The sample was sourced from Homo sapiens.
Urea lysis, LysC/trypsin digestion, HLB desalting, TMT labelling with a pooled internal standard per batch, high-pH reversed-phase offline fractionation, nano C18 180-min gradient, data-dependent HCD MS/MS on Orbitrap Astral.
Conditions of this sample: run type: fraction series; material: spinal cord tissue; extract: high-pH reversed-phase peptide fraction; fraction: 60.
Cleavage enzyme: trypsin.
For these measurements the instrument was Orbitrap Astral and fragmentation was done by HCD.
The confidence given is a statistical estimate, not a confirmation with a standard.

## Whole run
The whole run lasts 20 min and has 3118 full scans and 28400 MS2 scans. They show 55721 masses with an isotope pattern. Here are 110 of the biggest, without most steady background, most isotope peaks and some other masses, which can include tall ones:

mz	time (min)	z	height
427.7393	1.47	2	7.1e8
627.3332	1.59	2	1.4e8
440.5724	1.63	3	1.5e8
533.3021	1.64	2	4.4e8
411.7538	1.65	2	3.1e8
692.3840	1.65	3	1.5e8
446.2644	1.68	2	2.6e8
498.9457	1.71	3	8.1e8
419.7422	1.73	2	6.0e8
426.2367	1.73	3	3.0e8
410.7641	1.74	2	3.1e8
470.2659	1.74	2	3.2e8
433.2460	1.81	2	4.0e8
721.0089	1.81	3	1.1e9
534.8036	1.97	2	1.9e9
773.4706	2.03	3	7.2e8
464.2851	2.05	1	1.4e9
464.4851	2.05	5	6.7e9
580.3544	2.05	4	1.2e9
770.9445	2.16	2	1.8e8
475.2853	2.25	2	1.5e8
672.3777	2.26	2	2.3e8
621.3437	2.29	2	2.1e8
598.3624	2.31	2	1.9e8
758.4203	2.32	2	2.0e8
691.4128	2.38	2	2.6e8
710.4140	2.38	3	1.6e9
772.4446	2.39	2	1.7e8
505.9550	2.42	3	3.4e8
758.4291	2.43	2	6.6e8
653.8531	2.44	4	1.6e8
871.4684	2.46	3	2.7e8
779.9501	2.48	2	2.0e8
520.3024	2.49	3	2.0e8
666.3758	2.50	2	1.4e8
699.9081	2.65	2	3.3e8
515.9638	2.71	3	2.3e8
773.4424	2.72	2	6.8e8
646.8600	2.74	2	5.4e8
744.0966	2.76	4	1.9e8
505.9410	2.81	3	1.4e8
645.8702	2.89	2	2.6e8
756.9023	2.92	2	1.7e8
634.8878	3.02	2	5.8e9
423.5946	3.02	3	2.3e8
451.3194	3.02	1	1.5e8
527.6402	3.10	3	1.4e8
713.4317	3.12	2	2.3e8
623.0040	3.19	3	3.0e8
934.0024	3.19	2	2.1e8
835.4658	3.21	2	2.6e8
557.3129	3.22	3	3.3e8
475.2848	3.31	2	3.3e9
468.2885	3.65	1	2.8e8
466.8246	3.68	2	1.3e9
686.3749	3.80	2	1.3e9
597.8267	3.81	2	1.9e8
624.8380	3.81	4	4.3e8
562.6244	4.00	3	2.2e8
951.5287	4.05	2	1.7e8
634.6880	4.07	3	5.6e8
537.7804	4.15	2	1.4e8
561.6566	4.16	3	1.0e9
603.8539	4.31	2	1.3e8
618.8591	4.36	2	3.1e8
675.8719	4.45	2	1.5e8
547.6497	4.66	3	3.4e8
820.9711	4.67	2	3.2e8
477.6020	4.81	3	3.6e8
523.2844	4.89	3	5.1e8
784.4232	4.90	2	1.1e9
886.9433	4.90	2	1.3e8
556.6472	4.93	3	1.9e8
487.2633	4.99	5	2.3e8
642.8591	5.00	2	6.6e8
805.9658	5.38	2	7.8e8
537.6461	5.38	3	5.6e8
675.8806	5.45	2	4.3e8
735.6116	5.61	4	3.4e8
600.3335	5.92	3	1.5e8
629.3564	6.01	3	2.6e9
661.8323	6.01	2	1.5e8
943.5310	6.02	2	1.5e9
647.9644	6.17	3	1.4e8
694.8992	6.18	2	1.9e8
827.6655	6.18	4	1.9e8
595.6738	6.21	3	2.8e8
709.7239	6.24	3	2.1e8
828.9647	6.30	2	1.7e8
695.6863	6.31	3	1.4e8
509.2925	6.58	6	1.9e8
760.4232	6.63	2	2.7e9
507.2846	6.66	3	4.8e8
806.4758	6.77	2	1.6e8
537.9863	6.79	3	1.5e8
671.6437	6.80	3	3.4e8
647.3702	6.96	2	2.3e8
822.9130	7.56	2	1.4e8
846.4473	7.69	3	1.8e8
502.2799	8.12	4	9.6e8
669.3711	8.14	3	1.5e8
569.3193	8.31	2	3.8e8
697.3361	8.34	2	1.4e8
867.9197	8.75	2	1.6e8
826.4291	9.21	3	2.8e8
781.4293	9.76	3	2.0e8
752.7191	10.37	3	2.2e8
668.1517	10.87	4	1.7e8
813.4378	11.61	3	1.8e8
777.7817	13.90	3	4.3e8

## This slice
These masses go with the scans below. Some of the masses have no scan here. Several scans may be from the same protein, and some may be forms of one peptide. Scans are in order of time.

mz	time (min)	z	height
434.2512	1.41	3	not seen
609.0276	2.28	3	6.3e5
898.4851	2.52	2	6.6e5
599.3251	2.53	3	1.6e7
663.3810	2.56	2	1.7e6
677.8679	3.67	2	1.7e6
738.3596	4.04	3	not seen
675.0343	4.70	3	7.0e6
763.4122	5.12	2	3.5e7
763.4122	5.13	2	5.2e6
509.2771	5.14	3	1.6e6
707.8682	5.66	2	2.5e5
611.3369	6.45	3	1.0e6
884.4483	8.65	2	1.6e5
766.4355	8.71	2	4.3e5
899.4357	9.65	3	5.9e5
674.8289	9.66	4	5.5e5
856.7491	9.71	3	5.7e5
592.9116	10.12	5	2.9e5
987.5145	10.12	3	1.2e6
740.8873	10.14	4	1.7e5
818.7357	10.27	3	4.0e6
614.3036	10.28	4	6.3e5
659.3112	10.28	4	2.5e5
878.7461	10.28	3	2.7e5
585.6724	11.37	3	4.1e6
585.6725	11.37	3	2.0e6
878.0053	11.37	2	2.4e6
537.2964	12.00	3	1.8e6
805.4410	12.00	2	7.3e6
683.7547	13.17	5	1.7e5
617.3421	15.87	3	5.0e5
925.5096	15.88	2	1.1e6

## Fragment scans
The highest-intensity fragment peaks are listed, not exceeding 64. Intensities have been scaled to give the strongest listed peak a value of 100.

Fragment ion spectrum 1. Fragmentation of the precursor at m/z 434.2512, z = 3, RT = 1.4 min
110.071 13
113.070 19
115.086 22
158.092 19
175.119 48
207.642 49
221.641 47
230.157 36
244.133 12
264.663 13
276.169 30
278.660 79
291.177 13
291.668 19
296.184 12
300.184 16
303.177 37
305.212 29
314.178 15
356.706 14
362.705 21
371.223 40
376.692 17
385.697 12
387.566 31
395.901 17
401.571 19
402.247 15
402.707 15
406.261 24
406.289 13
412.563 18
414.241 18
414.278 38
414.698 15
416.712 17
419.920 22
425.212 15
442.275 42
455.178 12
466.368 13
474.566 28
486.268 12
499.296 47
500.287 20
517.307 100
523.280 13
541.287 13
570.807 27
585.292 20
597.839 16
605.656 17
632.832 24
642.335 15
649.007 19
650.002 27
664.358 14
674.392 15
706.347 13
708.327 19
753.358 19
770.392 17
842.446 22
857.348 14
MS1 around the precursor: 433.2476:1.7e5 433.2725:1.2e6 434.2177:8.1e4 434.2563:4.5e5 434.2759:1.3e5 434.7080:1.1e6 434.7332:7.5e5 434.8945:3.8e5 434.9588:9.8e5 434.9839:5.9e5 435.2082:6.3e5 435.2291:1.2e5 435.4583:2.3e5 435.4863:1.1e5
Ion assignments:
y_4 517.307
b_2^2 278.660
y_1 175.119
b_1^2 221.641
y_4-H2O 499.296
b_1 442.275
a_1 414.278
y_2 276.169
cleaved tag 305.212
y_7-NH3 842.446
y_4-NH3 500.287
y_1-NH3 158.092
b_3^2 314.178
y_5 674.392
H immonium 110.071
Peptide call: (tmtpro)-HNAR(cit)QLTR
Confidence: 90%
Next best: -

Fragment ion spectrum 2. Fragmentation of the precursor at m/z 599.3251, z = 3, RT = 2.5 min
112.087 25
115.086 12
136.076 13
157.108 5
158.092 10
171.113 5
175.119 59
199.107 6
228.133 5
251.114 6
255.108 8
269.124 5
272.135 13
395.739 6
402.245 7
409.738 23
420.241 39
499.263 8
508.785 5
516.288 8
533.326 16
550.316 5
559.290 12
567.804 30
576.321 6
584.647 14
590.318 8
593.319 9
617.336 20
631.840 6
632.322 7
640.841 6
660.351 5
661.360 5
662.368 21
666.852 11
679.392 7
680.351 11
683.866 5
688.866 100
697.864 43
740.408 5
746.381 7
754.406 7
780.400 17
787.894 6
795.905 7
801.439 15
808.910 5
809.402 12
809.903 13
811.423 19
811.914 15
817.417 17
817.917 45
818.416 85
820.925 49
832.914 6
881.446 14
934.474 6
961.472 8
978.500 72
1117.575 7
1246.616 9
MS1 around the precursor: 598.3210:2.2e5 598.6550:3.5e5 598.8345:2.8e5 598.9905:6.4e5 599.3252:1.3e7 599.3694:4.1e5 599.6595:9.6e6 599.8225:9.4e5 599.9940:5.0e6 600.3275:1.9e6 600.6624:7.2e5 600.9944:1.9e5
Ion assignments:
y_11^2 688.866
y_8 978.500
y_1 175.119
b_9^2 697.864
b_1 420.241
y_9^2 567.804
R-NH3 immonium 112.087
b_4^2 409.738
b_3 662.368
y_5 617.336
b_11^2 811.423
y_6 780.400
b_2 533.326
b_4-NH3 801.439
y_7 881.446
Y immonium 136.076
y_2-NH3 272.135
y_9-NH3^2 559.290
y_11-NH3^2 680.351
y_1-NH3 158.092
y_10-NH3 1246.616
p-H2O^3 593.319
y_4 516.288
y_8-NH3 961.472
b_7^2 590.318
y_4-NH3 499.263
b_10^2 754.406
y_3 402.245
y_10^2 632.322
y_9-NH3 1117.575
b_8-H2O^2 631.840
b_8^2 640.841
internal-PT 199.107
y_1-H2O 157.108
internal-PT-CO 171.113
internal-NL 228.133
b_6^2 508.785
Peptide call: (tmtpro)-DIERPTYTNLNR
Confidence: 99%
Next best: -

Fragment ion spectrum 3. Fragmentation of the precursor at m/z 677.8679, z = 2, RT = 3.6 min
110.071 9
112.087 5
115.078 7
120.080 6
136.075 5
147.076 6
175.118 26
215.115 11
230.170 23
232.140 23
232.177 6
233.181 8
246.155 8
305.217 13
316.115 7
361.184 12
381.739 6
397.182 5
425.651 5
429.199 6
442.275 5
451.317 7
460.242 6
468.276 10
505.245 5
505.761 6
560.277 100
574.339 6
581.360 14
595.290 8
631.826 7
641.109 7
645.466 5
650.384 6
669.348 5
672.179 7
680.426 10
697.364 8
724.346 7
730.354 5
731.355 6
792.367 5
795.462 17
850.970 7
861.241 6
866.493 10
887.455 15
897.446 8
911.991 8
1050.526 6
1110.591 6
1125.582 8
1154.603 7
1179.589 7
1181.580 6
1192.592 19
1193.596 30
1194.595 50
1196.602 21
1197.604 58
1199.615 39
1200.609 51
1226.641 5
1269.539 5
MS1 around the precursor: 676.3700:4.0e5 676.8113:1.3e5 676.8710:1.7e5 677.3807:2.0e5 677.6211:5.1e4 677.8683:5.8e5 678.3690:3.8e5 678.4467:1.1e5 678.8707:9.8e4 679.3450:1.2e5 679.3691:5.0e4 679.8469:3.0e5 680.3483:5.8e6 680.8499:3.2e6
Ion assignments:
y_5 560.277
y_1 175.118
y_2 232.140
b_4 795.462
y_8 887.455
b_2 581.360
y_2-NH3 215.115
b_1 468.276
b_3 680.426
b_5 866.493
internal-DAE 316.115
R-NH3 immonium 112.087
p-NH3^2 669.348
Y immonium 136.075
Peptide call: (tmtpro)-YLVDAEQGR
Confidence: 99%
Next best: -

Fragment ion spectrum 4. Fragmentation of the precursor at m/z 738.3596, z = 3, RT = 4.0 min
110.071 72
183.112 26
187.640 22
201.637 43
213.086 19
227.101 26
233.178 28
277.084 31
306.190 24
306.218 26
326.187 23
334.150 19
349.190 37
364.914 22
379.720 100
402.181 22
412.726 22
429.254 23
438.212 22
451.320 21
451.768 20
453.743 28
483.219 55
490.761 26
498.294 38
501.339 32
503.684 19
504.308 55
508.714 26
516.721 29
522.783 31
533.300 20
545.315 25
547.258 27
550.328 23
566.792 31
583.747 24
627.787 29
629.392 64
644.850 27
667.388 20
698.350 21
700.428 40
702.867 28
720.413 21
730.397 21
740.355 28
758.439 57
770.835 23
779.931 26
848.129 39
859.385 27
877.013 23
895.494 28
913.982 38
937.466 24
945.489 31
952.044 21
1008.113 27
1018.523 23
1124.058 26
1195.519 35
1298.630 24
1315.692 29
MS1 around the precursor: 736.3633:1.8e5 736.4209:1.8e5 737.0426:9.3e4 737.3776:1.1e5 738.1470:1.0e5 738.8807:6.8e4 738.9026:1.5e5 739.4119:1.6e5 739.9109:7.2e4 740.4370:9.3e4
Ion assignments:
H immonium 110.071
b_3 629.392
b_4 758.439
y_4 483.219
y_10 1195.519
b_2 501.339
Peptide call: (tmtpro)-PVQEM(ox)LSC(cam)LQSHPEHT
Confidence: 60%
Next best: another sequence or form, 40%

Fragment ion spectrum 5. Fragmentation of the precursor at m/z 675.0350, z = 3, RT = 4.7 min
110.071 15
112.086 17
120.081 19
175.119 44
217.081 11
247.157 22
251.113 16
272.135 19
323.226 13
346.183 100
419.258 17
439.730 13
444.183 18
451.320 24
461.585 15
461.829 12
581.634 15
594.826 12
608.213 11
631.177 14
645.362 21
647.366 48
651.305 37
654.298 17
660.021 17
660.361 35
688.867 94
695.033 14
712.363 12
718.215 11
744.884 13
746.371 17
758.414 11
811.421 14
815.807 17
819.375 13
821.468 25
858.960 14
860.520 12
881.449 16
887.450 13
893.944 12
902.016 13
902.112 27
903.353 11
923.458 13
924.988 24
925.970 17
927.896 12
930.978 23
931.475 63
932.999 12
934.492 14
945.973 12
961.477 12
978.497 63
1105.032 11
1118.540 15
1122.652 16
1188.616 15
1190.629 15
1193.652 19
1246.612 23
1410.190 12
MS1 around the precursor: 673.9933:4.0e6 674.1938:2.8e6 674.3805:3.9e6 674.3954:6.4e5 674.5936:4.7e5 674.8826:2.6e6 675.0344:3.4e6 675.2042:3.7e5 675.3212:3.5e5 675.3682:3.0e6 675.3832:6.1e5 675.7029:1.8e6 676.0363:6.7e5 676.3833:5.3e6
Compared with scan 2, this peptide measures about 227.13 Da heavier. Recurring here: scan 2's y_1, y_7, y_8 and y_11^2. Shifted by that mass, divided by the ion's charge: that scan's b_1 to 647.366 (b_3 here), b_9^2 to 811.421 (b_11^2 here), b_11^2 to 924.988 (b_13^2 here).
Ion assignments:
y_11^2 688.867
y_8 978.497
b_3 647.366
y_1 175.119
b_13^2 924.988
y_10-NH3 1246.612
y_2-NH3 272.135
y_12^2 746.371
b_1 419.258
R-NH3 immonium 112.086
y_7 881.449
b_12-H2O^2 858.960
b_11^2 811.421
y_8-NH3 961.477
Peptide call: (tmtpro)-NLDIERPTYTNLNR
Confidence: 99%
Next best: -

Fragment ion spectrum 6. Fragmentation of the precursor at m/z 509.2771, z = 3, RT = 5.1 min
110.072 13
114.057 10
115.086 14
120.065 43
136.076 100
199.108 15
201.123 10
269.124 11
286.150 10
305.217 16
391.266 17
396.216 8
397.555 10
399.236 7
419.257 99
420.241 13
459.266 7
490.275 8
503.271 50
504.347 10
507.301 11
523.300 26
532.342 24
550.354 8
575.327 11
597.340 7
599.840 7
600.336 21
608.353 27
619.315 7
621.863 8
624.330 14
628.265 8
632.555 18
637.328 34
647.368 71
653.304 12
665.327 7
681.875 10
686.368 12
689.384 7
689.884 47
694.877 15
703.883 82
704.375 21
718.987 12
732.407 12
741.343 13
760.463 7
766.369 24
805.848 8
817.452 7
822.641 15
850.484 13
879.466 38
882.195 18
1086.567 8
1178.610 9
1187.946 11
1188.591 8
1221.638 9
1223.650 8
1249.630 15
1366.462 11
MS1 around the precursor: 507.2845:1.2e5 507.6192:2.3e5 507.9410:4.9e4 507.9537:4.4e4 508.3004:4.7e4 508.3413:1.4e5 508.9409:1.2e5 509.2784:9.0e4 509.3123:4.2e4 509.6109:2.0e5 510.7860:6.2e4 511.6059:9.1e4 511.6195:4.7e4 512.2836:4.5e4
Ion assignments:
Y immonium 136.076
b_1 419.257
b_9^2 703.883
b_3 647.368
p-H2O^3 503.271
y_1 120.065
y_7 879.466
y_5 637.328
b_6^2 523.300
y_6 766.369
b_2 532.342
a_1 391.266
cleaved tag 305.217
internal-PT 199.108
b_9-H2O^2 694.877
internal-ER 286.150
a_2 504.347
internal-IER 399.236
y_5-H2O 619.315
b_4 760.463
Peptide call: (tmtpro)-NLDIERPTYT
Confidence: 99%
Next best: -

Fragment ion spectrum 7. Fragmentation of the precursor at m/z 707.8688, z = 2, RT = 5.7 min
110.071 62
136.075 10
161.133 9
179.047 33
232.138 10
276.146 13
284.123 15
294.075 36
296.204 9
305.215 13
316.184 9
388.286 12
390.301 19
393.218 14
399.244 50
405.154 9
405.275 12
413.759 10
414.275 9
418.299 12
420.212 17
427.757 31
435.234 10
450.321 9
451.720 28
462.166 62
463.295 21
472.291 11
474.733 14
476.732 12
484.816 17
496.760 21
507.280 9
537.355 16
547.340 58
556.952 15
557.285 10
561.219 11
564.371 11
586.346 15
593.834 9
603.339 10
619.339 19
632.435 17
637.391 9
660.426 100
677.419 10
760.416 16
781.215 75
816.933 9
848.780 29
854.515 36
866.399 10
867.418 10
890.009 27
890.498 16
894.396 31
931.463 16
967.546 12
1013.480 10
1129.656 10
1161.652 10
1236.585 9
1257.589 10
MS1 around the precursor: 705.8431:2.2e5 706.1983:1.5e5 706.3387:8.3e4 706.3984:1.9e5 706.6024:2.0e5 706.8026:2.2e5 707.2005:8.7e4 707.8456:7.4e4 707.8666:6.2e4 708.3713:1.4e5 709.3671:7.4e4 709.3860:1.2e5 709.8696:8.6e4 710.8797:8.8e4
Ion assignments:
b_3 660.426
y_4 462.166
H immonium 110.071
b_2 547.340
b_5 854.515
y_2 294.075
y_1 179.047
b_5^2 427.757
a_1 390.301
a_3 632.435
internal-PAD 284.123
cleaved tag 305.215
b_1 418.299
Peptide call: (tmtpro)-IEIHGVPADC(cam)
Confidence: 99%
Next best: -

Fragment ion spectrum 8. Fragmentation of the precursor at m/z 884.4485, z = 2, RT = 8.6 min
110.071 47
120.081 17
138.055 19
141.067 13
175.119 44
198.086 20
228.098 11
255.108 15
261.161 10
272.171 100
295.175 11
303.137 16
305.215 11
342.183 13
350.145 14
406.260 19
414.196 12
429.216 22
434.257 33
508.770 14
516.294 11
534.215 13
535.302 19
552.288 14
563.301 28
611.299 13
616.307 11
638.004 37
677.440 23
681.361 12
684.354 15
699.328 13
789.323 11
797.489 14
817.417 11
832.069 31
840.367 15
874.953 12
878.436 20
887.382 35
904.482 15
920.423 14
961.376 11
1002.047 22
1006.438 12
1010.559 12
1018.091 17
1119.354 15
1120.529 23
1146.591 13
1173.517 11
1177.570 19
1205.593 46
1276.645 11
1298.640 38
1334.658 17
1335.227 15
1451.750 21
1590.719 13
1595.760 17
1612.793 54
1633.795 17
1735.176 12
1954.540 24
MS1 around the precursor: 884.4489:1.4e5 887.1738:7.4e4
Ion assignments:
y_2 272.171
y_11 1205.593
y_1 175.119
b_1 434.257
b_2 563.301
internal-PLMS 429.216
a_1 406.260
a_2 535.302
F immonium 120.081
y_12 1334.658
b_5 904.482
internal-PLM 342.183
cleaved tag 305.215
Peptide call: (tmtpro)-EEPLMSAFASEPR
Confidence: 90%
Next best: -

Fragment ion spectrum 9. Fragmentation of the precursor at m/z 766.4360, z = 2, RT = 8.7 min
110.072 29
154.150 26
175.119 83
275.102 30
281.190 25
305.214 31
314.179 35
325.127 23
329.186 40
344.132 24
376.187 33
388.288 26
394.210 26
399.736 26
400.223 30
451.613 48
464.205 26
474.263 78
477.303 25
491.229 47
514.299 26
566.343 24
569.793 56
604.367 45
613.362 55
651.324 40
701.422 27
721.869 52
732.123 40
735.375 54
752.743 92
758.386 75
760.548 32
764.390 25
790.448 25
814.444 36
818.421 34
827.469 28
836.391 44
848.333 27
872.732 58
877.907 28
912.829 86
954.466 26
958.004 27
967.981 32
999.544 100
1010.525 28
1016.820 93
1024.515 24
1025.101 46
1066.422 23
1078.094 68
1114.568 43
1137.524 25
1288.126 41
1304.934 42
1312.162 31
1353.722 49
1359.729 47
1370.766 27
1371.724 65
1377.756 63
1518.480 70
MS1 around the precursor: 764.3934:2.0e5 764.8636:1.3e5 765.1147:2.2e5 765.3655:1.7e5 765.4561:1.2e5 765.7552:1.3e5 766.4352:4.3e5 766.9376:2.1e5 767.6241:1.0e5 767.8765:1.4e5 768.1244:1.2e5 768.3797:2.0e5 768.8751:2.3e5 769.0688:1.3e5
Ion assignments:
y_9 999.544
y_1 175.119
y_5 613.362
y_10 1114.568
cleaved tag 305.214
y_3-NH3 400.223
y_4 514.299
b_5 790.448
Peptide call: (tmtpro)-IDGSLEVPLER
Confidence: 90%
Next best: -

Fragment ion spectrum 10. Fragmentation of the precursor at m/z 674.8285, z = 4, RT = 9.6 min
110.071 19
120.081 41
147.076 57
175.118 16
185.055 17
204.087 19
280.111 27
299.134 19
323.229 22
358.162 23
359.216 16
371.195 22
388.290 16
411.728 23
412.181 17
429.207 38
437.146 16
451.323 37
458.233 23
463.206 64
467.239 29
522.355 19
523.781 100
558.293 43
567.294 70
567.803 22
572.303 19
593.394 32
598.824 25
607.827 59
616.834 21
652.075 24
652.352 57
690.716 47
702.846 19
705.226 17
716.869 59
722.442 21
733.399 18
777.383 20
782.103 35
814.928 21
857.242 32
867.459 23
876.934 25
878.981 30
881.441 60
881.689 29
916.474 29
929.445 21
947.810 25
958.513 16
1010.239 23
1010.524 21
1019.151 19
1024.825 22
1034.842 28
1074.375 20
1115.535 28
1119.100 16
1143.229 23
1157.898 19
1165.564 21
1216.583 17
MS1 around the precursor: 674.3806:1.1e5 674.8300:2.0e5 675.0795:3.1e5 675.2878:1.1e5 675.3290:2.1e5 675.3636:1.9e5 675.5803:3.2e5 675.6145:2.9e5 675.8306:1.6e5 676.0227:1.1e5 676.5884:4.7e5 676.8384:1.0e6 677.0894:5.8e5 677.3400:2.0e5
Ion assignments:
b_6^2 523.781
b_7^2 567.294
b_8-H2O^2 607.827
b_10^2 716.869
y_1 147.076
b_9^2 652.352
b_7-H2O^2 558.293
F immonium 120.081
y_4 429.207
b_5^2 467.239
b_14^2 916.474
b_5-H2O^2 458.233
b_8^2 616.834
b_12-H2O^2 814.928
H immonium 110.071
y_4-NH3 412.181
internal-C(cam)FE 437.146
Peptide call: (tmtpro)-AYHEQLSVAEITNAC(cam)FEPANQ
Confidence: 90%
Next best: -

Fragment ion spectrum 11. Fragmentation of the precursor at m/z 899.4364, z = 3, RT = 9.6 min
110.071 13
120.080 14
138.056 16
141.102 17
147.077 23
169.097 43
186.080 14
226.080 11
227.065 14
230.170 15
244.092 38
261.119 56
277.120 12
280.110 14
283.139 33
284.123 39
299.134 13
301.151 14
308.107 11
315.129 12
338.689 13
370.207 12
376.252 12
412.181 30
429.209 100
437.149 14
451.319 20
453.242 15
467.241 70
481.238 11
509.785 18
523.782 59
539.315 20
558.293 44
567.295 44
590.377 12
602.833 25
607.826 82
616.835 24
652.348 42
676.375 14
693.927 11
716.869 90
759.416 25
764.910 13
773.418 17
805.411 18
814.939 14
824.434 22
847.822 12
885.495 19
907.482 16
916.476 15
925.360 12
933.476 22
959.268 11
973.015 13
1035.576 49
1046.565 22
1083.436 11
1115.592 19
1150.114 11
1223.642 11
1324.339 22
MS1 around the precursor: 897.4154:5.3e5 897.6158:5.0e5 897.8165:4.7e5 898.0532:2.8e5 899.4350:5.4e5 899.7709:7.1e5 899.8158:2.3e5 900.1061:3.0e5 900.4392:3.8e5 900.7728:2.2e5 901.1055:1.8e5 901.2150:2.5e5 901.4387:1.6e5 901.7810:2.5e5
Same neutral mass as scan 10, in a different charge state and at about the same time. Shared peaks include that scan's b_6^2, b_7^2, b_8^2, b_9^2, b_10^2, b_14^2, y_1 and y_4.
Ion assignments:
y_4 429.209
b_10^2 716.869
b_8-H2O^2 607.826
b_5^2 467.241
b_6^2 523.782
y_2 261.119
b_7-H2O^2 558.293
b_7^2 567.295
internal-PA 169.097
b_9^2 652.348
y_2-NH3 244.092
internal-PAN 283.139
y_4-NH3 412.181
b_8^2 616.835
y_1 147.077
b_5 933.476
b_6 1046.565
b_2 539.315
b_7-H2O 1115.592
b_4 805.411
internal-PA-CO 141.102
b_11^2 773.418
b_14-H2O^2 907.482
b_14^2 916.476
b_3 676.375
F immonium 120.080
b_12-H2O^2 814.939
internal-C(cam)F-CO 280.110
internal-C(cam)FE 437.149
b_11-NH3^2 764.910
H immonium 110.071
b_3^2 338.689
y_3-NH3 315.129
b_1 376.252
internal-FE 277.120
internal-C(cam)F 308.107
Peptide call: (tmtpro)-AYHEQLSVAEITNAC(cam)FEPANQ
Confidence: 99%
Next best: -

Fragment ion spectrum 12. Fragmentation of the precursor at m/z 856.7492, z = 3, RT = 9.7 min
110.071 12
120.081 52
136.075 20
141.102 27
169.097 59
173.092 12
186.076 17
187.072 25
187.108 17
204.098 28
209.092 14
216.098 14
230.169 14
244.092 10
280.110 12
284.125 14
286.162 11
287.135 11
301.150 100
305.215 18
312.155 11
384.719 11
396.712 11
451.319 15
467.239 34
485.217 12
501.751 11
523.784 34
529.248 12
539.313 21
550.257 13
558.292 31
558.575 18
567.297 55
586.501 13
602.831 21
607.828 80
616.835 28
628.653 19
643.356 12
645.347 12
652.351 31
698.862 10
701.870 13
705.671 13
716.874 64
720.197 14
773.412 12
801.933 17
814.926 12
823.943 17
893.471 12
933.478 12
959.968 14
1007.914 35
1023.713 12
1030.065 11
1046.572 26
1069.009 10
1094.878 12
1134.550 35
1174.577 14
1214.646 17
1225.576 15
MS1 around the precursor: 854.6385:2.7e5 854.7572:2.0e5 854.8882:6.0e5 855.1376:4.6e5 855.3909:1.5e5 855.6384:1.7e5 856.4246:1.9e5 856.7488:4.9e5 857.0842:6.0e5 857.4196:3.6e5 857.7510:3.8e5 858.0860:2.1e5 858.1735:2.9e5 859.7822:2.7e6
Compared with scan 10, this peptide measures about 128.06 Da lighter. Recurring here: scan 10's b_5^2, b_6^2, b_7^2, b_8^2, b_9^2 and b_10^2. Shifted by that mass: scan 10's y_4 to 301.150 (y_3 here).
Ion assignments:
y_3 301.150
b_8-H2O^2 607.828
b_10^2 716.874
internal-PA 169.097
b_7^2 567.297
F immonium 120.081
b_17^2 1134.550
b_5^2 467.239
b_6^2 523.784
b_9^2 652.351
b_7-H2O^2 558.292
b_8^2 616.835
y_2 204.098
internal-PA-CO 141.102
b_6 1046.572
y_2-NH3 187.072
b_2 539.313
Y immonium 136.075
cleaved tag 305.215
internal-SV 187.108
b_12^2 823.943
b_8-H2O 1214.646
b_18-NH3^2 1174.577
y_3-NH3 284.125
internal-TN 216.098
b_5 933.478
H immonium 110.071
b_9-H2O^2 643.356
b_11^2 773.412
b_12-H2O^2 814.926
internal-TNA 287.135
Peptide call: (tmtpro)-AYHEQLSVAEITNAC(cam)FEPAN
Confidence: 99%
Next best: -

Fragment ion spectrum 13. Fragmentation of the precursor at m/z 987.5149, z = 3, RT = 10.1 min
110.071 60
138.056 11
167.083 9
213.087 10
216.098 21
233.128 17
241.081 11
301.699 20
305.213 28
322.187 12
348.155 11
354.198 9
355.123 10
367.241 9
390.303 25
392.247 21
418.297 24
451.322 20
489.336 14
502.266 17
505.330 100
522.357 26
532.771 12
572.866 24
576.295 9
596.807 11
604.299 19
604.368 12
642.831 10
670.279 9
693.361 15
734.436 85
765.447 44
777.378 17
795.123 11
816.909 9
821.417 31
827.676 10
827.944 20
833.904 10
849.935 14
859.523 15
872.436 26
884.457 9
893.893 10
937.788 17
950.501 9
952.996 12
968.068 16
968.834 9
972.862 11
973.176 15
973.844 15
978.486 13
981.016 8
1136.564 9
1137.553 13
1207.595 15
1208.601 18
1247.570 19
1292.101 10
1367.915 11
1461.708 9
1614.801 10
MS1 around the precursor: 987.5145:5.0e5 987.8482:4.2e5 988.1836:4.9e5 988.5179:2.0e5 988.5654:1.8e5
Ion assignments:
y_2-NH3 505.330
y_4 734.436
H immonium 110.071
b_4 821.417
cleaved tag 305.213
y_2 522.357
a_1 390.303
b_1 418.297
y_12^2 827.944
y_1 451.322
b_8 13C 1208.601
b_3 693.361
b_8 1207.595
internal-AHL 322.187
b_7 1136.564
Peptide call: (tmtpro)-IC(cam)DQISDAVLDAHLQQDPDAK(tmtpro)
Confidence: 90%
Next best: -

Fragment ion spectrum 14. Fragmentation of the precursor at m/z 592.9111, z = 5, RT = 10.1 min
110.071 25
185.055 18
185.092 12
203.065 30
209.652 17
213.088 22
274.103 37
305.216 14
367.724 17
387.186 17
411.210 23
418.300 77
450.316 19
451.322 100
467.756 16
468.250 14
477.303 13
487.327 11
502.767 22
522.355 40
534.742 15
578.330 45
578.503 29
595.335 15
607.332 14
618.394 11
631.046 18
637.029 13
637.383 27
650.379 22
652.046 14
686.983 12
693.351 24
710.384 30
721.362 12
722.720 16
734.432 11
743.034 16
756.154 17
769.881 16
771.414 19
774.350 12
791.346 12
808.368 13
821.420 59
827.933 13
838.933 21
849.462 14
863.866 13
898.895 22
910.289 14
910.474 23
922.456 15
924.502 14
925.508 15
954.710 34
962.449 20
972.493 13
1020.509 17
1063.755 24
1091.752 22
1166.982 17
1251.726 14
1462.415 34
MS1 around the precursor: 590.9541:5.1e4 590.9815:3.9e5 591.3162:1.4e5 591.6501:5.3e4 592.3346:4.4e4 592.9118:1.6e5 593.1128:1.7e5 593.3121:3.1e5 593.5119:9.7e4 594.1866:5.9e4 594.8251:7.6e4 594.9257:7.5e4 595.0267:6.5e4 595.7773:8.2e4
Same neutral mass as scan 13, at another charge and at about the same time. Recurring here: scan 13's b_1, b_3, b_4, y_1, y_2, y_4 and y_12^2.
Ion assignments:
y_1 451.322
b_1 418.300
b_4 821.420
b_2 578.330
y_2 522.355
internal-SDA 274.103
y_3 637.383
H immonium 110.071
b_3 693.351
y_4^2 367.724
internal-ISDA 387.186
y_5 849.462
cleaved tag 305.216
y_12^2 827.933
y_4 734.432
Peptide call: (tmtpro)-IC(cam)DQISDAVLDAHLQQDPDAK(tmtpro)
Confidence: 99%
Next best: -

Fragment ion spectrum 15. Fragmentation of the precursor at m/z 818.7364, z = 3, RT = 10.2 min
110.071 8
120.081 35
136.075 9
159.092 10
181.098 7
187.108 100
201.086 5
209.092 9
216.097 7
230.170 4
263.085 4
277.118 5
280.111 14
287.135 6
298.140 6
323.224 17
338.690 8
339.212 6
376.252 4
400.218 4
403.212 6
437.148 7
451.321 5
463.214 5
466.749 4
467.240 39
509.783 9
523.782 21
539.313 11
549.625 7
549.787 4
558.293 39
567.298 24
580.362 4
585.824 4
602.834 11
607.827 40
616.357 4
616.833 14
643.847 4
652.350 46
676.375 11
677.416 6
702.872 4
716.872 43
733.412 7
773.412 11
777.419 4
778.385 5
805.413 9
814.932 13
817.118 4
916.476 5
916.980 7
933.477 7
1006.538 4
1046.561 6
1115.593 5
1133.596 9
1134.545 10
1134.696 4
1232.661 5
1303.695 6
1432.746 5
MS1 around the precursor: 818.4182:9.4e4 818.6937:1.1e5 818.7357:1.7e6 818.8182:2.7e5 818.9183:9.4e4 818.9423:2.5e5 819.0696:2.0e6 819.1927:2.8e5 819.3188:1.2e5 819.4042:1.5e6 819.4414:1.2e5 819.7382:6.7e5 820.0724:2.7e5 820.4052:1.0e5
Against scan 12, this peptide measures about 114.04 Da lighter. Shared peaks include scan 12's b_6, b_6^2, b_7^2, b_8^2, b_9^2, b_10^2, b_11^2 and b_17^2. Shifted by that mass: scan 12's y_3 to 187.108 (y_2 here).
Ion assignments:
y_2 187.108
b_9^2 652.350
b_10^2 716.872
b_8-H2O^2 607.827
b_5^2 467.240
b_7-H2O^2 558.293
F immonium 120.081
b_7^2 567.298
b_6^2 523.782
b_8^2 616.833
b_12-H2O^2 814.932
b_11^2 773.412
b_3 676.375
b_2 539.313
b_17^2 1134.545
b_4 805.413
b_7 1133.596
Y immonium 136.075
H immonium 110.071
b_3^2 338.690
internal-TN 216.097
internal-C(cam)FE 437.148
b_14^2 13C 916.980
b_5 933.477
b_6 1046.561
b_4^2 403.212
internal-TNA 287.135
b_9 1303.695
y_3-H2O 298.140
internal-AE 201.086
b_10 1432.746
internal-FE 277.118
b_8 1232.661
b_14^2 916.476
y_4 463.214
b_7-H2O 1115.593
internal-ITNA 400.218
b_1 376.252
b_9-NH3^2 643.847
a_4 777.419
Peptide call: (tmtpro)-AYHEQLSVAEITNAC(cam)FEPA
Confidence: 99%
Next best: -

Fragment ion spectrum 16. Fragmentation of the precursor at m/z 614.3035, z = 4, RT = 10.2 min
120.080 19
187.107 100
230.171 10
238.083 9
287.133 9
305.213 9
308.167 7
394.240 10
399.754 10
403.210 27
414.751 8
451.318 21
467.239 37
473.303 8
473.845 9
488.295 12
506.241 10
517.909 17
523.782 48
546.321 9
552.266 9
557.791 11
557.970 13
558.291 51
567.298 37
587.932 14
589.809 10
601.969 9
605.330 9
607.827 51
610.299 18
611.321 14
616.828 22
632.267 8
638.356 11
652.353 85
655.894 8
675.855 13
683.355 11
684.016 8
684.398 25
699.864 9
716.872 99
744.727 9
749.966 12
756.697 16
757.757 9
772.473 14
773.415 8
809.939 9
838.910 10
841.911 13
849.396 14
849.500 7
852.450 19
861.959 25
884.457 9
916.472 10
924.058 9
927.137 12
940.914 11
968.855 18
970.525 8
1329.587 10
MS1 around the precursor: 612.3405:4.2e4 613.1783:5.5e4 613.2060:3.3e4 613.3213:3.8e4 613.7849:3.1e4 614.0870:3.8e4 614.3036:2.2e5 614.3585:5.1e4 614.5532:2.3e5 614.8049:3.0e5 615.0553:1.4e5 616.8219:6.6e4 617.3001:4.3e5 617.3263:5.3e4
Same neutral mass as scan 15, in a different charge state and at about the same time. Shared peaks include scan 15's b_6^2, b_7^2, b_8^2, b_9^2, b_10^2, b_11^2, b_14^2 and y_2.
Ion assignments:
y_2 187.107
b_10^2 716.872
b_9^2 652.353
b_7-H2O^2 558.291
b_8-H2O^2 607.827
b_6^2 523.782
b_5^2 467.239
b_7^2 567.298
b_4^2 403.210
b_8^2 616.828
F immonium 120.080
b_14^2 916.472
cleaved tag 305.213
internal-TNA 287.133
b_11^2 773.415
Peptide call: (tmtpro)-AYHEQLSVAEITNAC(cam)FEPA
Confidence: 99%
Next best: -

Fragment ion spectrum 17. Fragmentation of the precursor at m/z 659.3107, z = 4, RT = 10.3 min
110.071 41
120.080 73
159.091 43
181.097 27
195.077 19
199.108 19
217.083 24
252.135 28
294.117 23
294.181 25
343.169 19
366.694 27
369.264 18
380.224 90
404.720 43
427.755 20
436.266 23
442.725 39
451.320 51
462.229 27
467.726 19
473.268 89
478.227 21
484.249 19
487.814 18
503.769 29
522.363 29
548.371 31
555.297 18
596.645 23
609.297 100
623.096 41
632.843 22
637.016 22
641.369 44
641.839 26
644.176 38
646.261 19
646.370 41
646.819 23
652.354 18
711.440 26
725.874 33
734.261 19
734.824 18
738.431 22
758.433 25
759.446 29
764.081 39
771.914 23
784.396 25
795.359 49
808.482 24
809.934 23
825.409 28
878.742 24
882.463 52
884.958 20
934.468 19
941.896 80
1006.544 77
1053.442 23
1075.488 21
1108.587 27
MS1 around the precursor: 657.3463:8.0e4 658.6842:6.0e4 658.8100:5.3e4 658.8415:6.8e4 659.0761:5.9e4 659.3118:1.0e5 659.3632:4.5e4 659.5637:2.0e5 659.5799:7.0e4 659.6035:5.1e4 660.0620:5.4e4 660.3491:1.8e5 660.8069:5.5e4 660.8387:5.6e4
Ion assignments:
y_5 609.297
b_4^2 380.224
b_5^2 473.268
F immonium 120.080
y_7 795.359
W immonium 159.091
H immonium 110.071
b_10^2 725.874
b_4 759.446
b_6 1108.587
y_4 462.229
p^3 878.742
y_9 1053.442
b_8^2 632.843
Peptide call: (tmtpro)-AFVHWYVGEGMEEGEFSEAR
Confidence: 90%
Next best: -

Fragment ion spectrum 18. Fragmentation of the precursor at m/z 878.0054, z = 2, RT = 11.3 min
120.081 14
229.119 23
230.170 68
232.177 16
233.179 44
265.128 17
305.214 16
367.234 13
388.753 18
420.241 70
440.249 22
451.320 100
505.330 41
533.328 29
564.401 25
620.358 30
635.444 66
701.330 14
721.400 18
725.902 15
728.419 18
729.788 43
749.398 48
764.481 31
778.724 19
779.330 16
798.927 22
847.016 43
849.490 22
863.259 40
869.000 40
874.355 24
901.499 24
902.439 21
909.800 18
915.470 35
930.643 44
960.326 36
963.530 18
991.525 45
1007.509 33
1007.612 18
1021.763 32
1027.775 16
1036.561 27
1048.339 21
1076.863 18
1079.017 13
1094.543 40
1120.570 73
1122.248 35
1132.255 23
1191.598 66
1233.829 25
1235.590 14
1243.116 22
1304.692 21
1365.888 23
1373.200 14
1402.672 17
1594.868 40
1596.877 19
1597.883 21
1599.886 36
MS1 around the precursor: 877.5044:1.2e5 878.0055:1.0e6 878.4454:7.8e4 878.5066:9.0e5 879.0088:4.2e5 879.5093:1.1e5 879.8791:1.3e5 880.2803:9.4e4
Ion assignments:
y_1 451.320
b_7 1120.570
b_1 420.241
b_8 1191.598
y_3 635.444
b_4 749.398
b_6 991.525
a_2 505.330
p-H2O^2 869.000
y_4 764.481
b_3 620.358
b_2 533.328
y_2 564.401
b_9 1304.692
a_6 963.530
a_4 721.400
cleaved tag 305.214
Peptide call: (tmtpro)-DLSEELEALK(tmtpro)
Confidence: 99%
Next best: -

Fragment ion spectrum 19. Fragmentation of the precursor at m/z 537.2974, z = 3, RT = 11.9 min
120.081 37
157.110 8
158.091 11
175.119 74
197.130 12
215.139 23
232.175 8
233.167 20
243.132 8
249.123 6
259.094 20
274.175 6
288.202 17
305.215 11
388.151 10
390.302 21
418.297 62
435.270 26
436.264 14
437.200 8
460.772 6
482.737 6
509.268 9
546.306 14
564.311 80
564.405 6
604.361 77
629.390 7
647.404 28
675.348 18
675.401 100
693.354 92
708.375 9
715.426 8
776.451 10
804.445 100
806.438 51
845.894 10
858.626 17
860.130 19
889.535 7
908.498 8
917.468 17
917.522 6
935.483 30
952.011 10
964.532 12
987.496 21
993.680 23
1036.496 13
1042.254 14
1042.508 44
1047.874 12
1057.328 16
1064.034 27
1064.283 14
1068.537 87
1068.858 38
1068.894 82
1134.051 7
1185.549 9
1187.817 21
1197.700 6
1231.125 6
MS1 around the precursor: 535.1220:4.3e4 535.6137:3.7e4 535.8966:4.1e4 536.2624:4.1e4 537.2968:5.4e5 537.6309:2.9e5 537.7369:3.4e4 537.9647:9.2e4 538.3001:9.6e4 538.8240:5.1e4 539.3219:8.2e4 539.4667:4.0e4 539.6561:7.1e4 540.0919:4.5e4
Ion assignments:
b_4 675.401
b_5 804.445
y_5 693.354
y_4 564.311
b_3 604.361
y_1 175.119
b_1 418.297
y_6 806.438
F immonium 120.081
y_7 935.483
a_4 647.404
y_3 435.270
internal-EI-CO 215.139
a_1 390.302
internal-EE 259.094
y_5-H2O 675.348
y_7-H2O 917.468
y_2 288.202
y_4-H2O 546.306
cleaved tag 305.215
y_1-NH3 158.091
y_1-H2O 157.110
internal-EI 243.132
a_6 889.535
b_6 917.522
Peptide call: (tmtpro)-LEGAEIEEFLR
Confidence: 99%
Next best: -

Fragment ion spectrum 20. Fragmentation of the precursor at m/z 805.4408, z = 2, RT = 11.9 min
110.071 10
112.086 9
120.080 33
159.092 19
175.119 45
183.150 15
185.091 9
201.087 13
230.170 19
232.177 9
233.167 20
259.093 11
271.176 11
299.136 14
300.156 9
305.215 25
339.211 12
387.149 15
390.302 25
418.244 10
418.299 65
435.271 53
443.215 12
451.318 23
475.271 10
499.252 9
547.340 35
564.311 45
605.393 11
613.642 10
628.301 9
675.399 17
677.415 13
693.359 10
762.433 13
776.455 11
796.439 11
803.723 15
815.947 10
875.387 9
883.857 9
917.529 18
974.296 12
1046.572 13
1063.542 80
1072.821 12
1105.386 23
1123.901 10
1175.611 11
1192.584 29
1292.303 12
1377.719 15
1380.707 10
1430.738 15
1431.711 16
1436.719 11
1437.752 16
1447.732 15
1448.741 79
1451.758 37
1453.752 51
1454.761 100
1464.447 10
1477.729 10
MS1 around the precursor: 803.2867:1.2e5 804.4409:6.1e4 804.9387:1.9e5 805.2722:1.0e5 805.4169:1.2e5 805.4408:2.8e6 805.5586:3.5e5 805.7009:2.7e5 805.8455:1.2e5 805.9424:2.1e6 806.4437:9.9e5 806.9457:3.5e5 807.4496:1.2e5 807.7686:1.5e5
Same neutral mass as scan 19, at another charge and at about the same time. The peaks in common include that scan's b_1, b_4, b_6, y_1, y_3, y_4 and y_5.
Ion assignments:
y_9 1063.542
b_1 418.299
y_3 435.271
y_1 175.119
y_4 564.311
b_2 547.340
F immonium 120.080
y_10 1192.584
a_1 390.302
cleaved tag 305.215
b_6 917.529
b_4 675.399
internal-EGAE 387.149
b_7 1046.572
internal-AEIE 443.215
y_2-NH3 271.176
b_8 1175.611
p-H2O^2 796.439
y_5 693.359
y_3-NH3 418.244
R-NH3 immonium 112.086
Peptide call: (tmtpro)-LEGAEIEEFLR
Confidence: 99%
Next best: -

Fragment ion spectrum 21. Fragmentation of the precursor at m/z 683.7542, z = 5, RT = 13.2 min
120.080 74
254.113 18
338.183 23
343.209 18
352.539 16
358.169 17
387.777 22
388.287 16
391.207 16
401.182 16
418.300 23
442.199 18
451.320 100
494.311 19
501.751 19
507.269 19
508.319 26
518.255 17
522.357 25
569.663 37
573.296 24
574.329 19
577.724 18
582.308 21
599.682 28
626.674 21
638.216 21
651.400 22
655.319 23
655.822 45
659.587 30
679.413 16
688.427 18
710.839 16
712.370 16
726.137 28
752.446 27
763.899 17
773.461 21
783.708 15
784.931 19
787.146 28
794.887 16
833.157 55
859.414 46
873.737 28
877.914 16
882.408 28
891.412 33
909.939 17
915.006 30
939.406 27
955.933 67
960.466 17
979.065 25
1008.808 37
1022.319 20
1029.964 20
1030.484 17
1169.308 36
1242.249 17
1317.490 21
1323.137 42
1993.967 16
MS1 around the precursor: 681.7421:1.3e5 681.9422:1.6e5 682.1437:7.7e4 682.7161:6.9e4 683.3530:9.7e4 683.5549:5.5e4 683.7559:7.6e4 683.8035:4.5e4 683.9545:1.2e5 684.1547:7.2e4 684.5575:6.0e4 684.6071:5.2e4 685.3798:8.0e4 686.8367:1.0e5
Ion assignments:
y_1 451.320
F immonium 120.080
b_14^2 955.933
b_9^2 13C 655.822
b_13^2 891.412
b_13-H2O^2 882.408
y_11^2 752.446
y_2 522.357
b_8-NH3^2 573.296
b_1 418.300
internal-SHL 338.183
b_9^2 655.319
y_3 651.400
Peptide call: (tmtpro)-LSDVDRDGM(ox)LDDEEFALASHLIEAK(tmtpro) picked at isotope +1
Confidence: 90%
Next best: -

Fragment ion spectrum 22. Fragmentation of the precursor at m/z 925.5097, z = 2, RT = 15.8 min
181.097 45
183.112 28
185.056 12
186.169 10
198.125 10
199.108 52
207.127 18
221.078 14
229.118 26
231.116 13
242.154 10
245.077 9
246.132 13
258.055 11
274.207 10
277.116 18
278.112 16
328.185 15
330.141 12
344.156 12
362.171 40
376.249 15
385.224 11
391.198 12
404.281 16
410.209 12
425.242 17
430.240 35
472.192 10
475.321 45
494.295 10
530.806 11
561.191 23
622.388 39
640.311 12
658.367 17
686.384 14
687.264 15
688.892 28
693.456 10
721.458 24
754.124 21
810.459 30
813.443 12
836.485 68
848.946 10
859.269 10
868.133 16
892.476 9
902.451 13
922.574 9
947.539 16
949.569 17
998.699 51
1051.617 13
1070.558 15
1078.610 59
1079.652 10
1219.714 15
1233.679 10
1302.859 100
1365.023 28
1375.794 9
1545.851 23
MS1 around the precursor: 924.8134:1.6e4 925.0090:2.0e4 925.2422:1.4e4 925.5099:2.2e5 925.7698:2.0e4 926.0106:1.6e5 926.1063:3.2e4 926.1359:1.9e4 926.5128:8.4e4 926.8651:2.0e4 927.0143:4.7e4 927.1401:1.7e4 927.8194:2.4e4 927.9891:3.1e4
Ion assignments:
b_5 836.485
b_7 1078.610
b_2 475.321
internal-FVD 362.171
b_3 622.388
y_2-H2O 229.118
b_4 721.458
b_6 949.569
b_1 376.249
internal-VDL 328.185
Peptide call: (tmtpro)-AVFVDLEPTVIDEV
Confidence: 99%
Next best: -

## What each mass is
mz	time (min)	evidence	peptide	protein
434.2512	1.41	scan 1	(tmtpro)-HNAR(cit)QLTR	PLCD3
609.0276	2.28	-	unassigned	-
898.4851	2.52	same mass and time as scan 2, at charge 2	(tmtpro)-DIERPTYTNLNR	TUBA1A (or a close relative)
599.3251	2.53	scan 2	(tmtpro)-DIERPTYTNLNR	TUBA1A (or a close relative)
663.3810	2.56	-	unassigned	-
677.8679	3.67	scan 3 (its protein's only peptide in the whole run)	(tmtpro)-YLVDAEQGR	EMC1 (rests on one peptide)
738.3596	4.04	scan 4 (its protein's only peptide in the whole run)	(tmtpro)-PVQEM(ox)LSC(cam)LQSHPEHT (uncertain)	GPD1L, if the peptide is right (rests on one peptide)
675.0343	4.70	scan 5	(tmtpro)-NLDIERPTYTNLNR	TUBA1A (or a close relative)
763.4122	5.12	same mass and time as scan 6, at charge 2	(tmtpro)-NLDIERPTYT	TUBA1A (or a close relative)
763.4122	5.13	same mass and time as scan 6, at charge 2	(tmtpro)-NLDIERPTYT	TUBA1A (or a close relative)
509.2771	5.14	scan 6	(tmtpro)-NLDIERPTYT	TUBA1A (or a close relative)
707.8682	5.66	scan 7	(tmtpro)-IEIHGVPADC(cam)	PLCD3
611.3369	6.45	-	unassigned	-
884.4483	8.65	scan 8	(tmtpro)-EEPLMSAFASEPR	RPAP1
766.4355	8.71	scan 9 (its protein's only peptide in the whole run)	(tmtpro)-IDGSLEVPLER	INTS13 (rests on one peptide)
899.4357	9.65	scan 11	(tmtpro)-AYHEQLSVAEITNAC(cam)FEPANQ	TUBA1A (or a close relative)
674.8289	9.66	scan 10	(tmtpro)-AYHEQLSVAEITNAC(cam)FEPANQ	TUBA1A (or a close relative)
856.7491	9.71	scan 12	(tmtpro)-AYHEQLSVAEITNAC(cam)FEPAN	TUBA1A (or a close relative)
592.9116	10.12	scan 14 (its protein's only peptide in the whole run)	(tmtpro)-IC(cam)DQISDAVLDAHLQQDPDAK(tmtpro)	MAT2A (rests on one peptide)
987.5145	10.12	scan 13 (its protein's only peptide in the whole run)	(tmtpro)-IC(cam)DQISDAVLDAHLQQDPDAK(tmtpro)	MAT2A (rests on one peptide)
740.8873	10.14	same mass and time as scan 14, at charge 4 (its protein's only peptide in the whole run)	(tmtpro)-IC(cam)DQISDAVLDAHLQQDPDAK(tmtpro)	MAT2A (rests on one peptide)
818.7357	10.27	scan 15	(tmtpro)-AYHEQLSVAEITNAC(cam)FEPA	TUBA1A (or a close relative)
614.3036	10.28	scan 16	(tmtpro)-AYHEQLSVAEITNAC(cam)FEPA	TUBA1A (or a close relative)
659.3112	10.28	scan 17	(tmtpro)-AFVHWYVGEGMEEGEFSEAR	TUBA1A (or a close relative)
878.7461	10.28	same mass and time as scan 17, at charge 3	(tmtpro)-AFVHWYVGEGMEEGEFSEAR	TUBA1A (or a close relative)
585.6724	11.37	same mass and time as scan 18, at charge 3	(tmtpro)-DLSEELEALK(tmtpro)	MYH10
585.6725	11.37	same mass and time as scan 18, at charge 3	(tmtpro)-DLSEELEALK(tmtpro)	MYH10
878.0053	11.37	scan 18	(tmtpro)-DLSEELEALK(tmtpro)	MYH10
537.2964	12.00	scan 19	(tmtpro)-LEGAEIEEFLR	PLCD3
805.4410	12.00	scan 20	(tmtpro)-LEGAEIEEFLR	PLCD3
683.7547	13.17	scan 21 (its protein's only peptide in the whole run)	(tmtpro)-LSDVDRDGM(ox)LDDEEFALASHLIEAK(tmtpro) picked at isotope +1	EHD2 (rests on one peptide)
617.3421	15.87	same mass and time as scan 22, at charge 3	(tmtpro)-AVFVDLEPTVIDEV	TUBA1A (or a close relative)
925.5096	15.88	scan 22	(tmtpro)-AVFVDLEPTVIDEV	TUBA1A (or a close relative)

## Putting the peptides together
- Scans 1, 7, 19 and 20: 3 peptides of 1-phosphatidylinositol 4,5-bisphosphate phosphodiesterase delta-3 (PLCD3, Q8N3E9). These scans cover residues 238-248, 577-584 and 690-699 of its 789 residues.
- Scans 2, 5, 6, 10, 11, 12, 15, 16, 17 and 22: 8 peptides of Tubulin alpha-1A chain (TUBA1A, Q71U36). These scans cover residues 65-78, 216-229, 281-301 and 403-422 of its 451 residues. Each could also come from a close relative.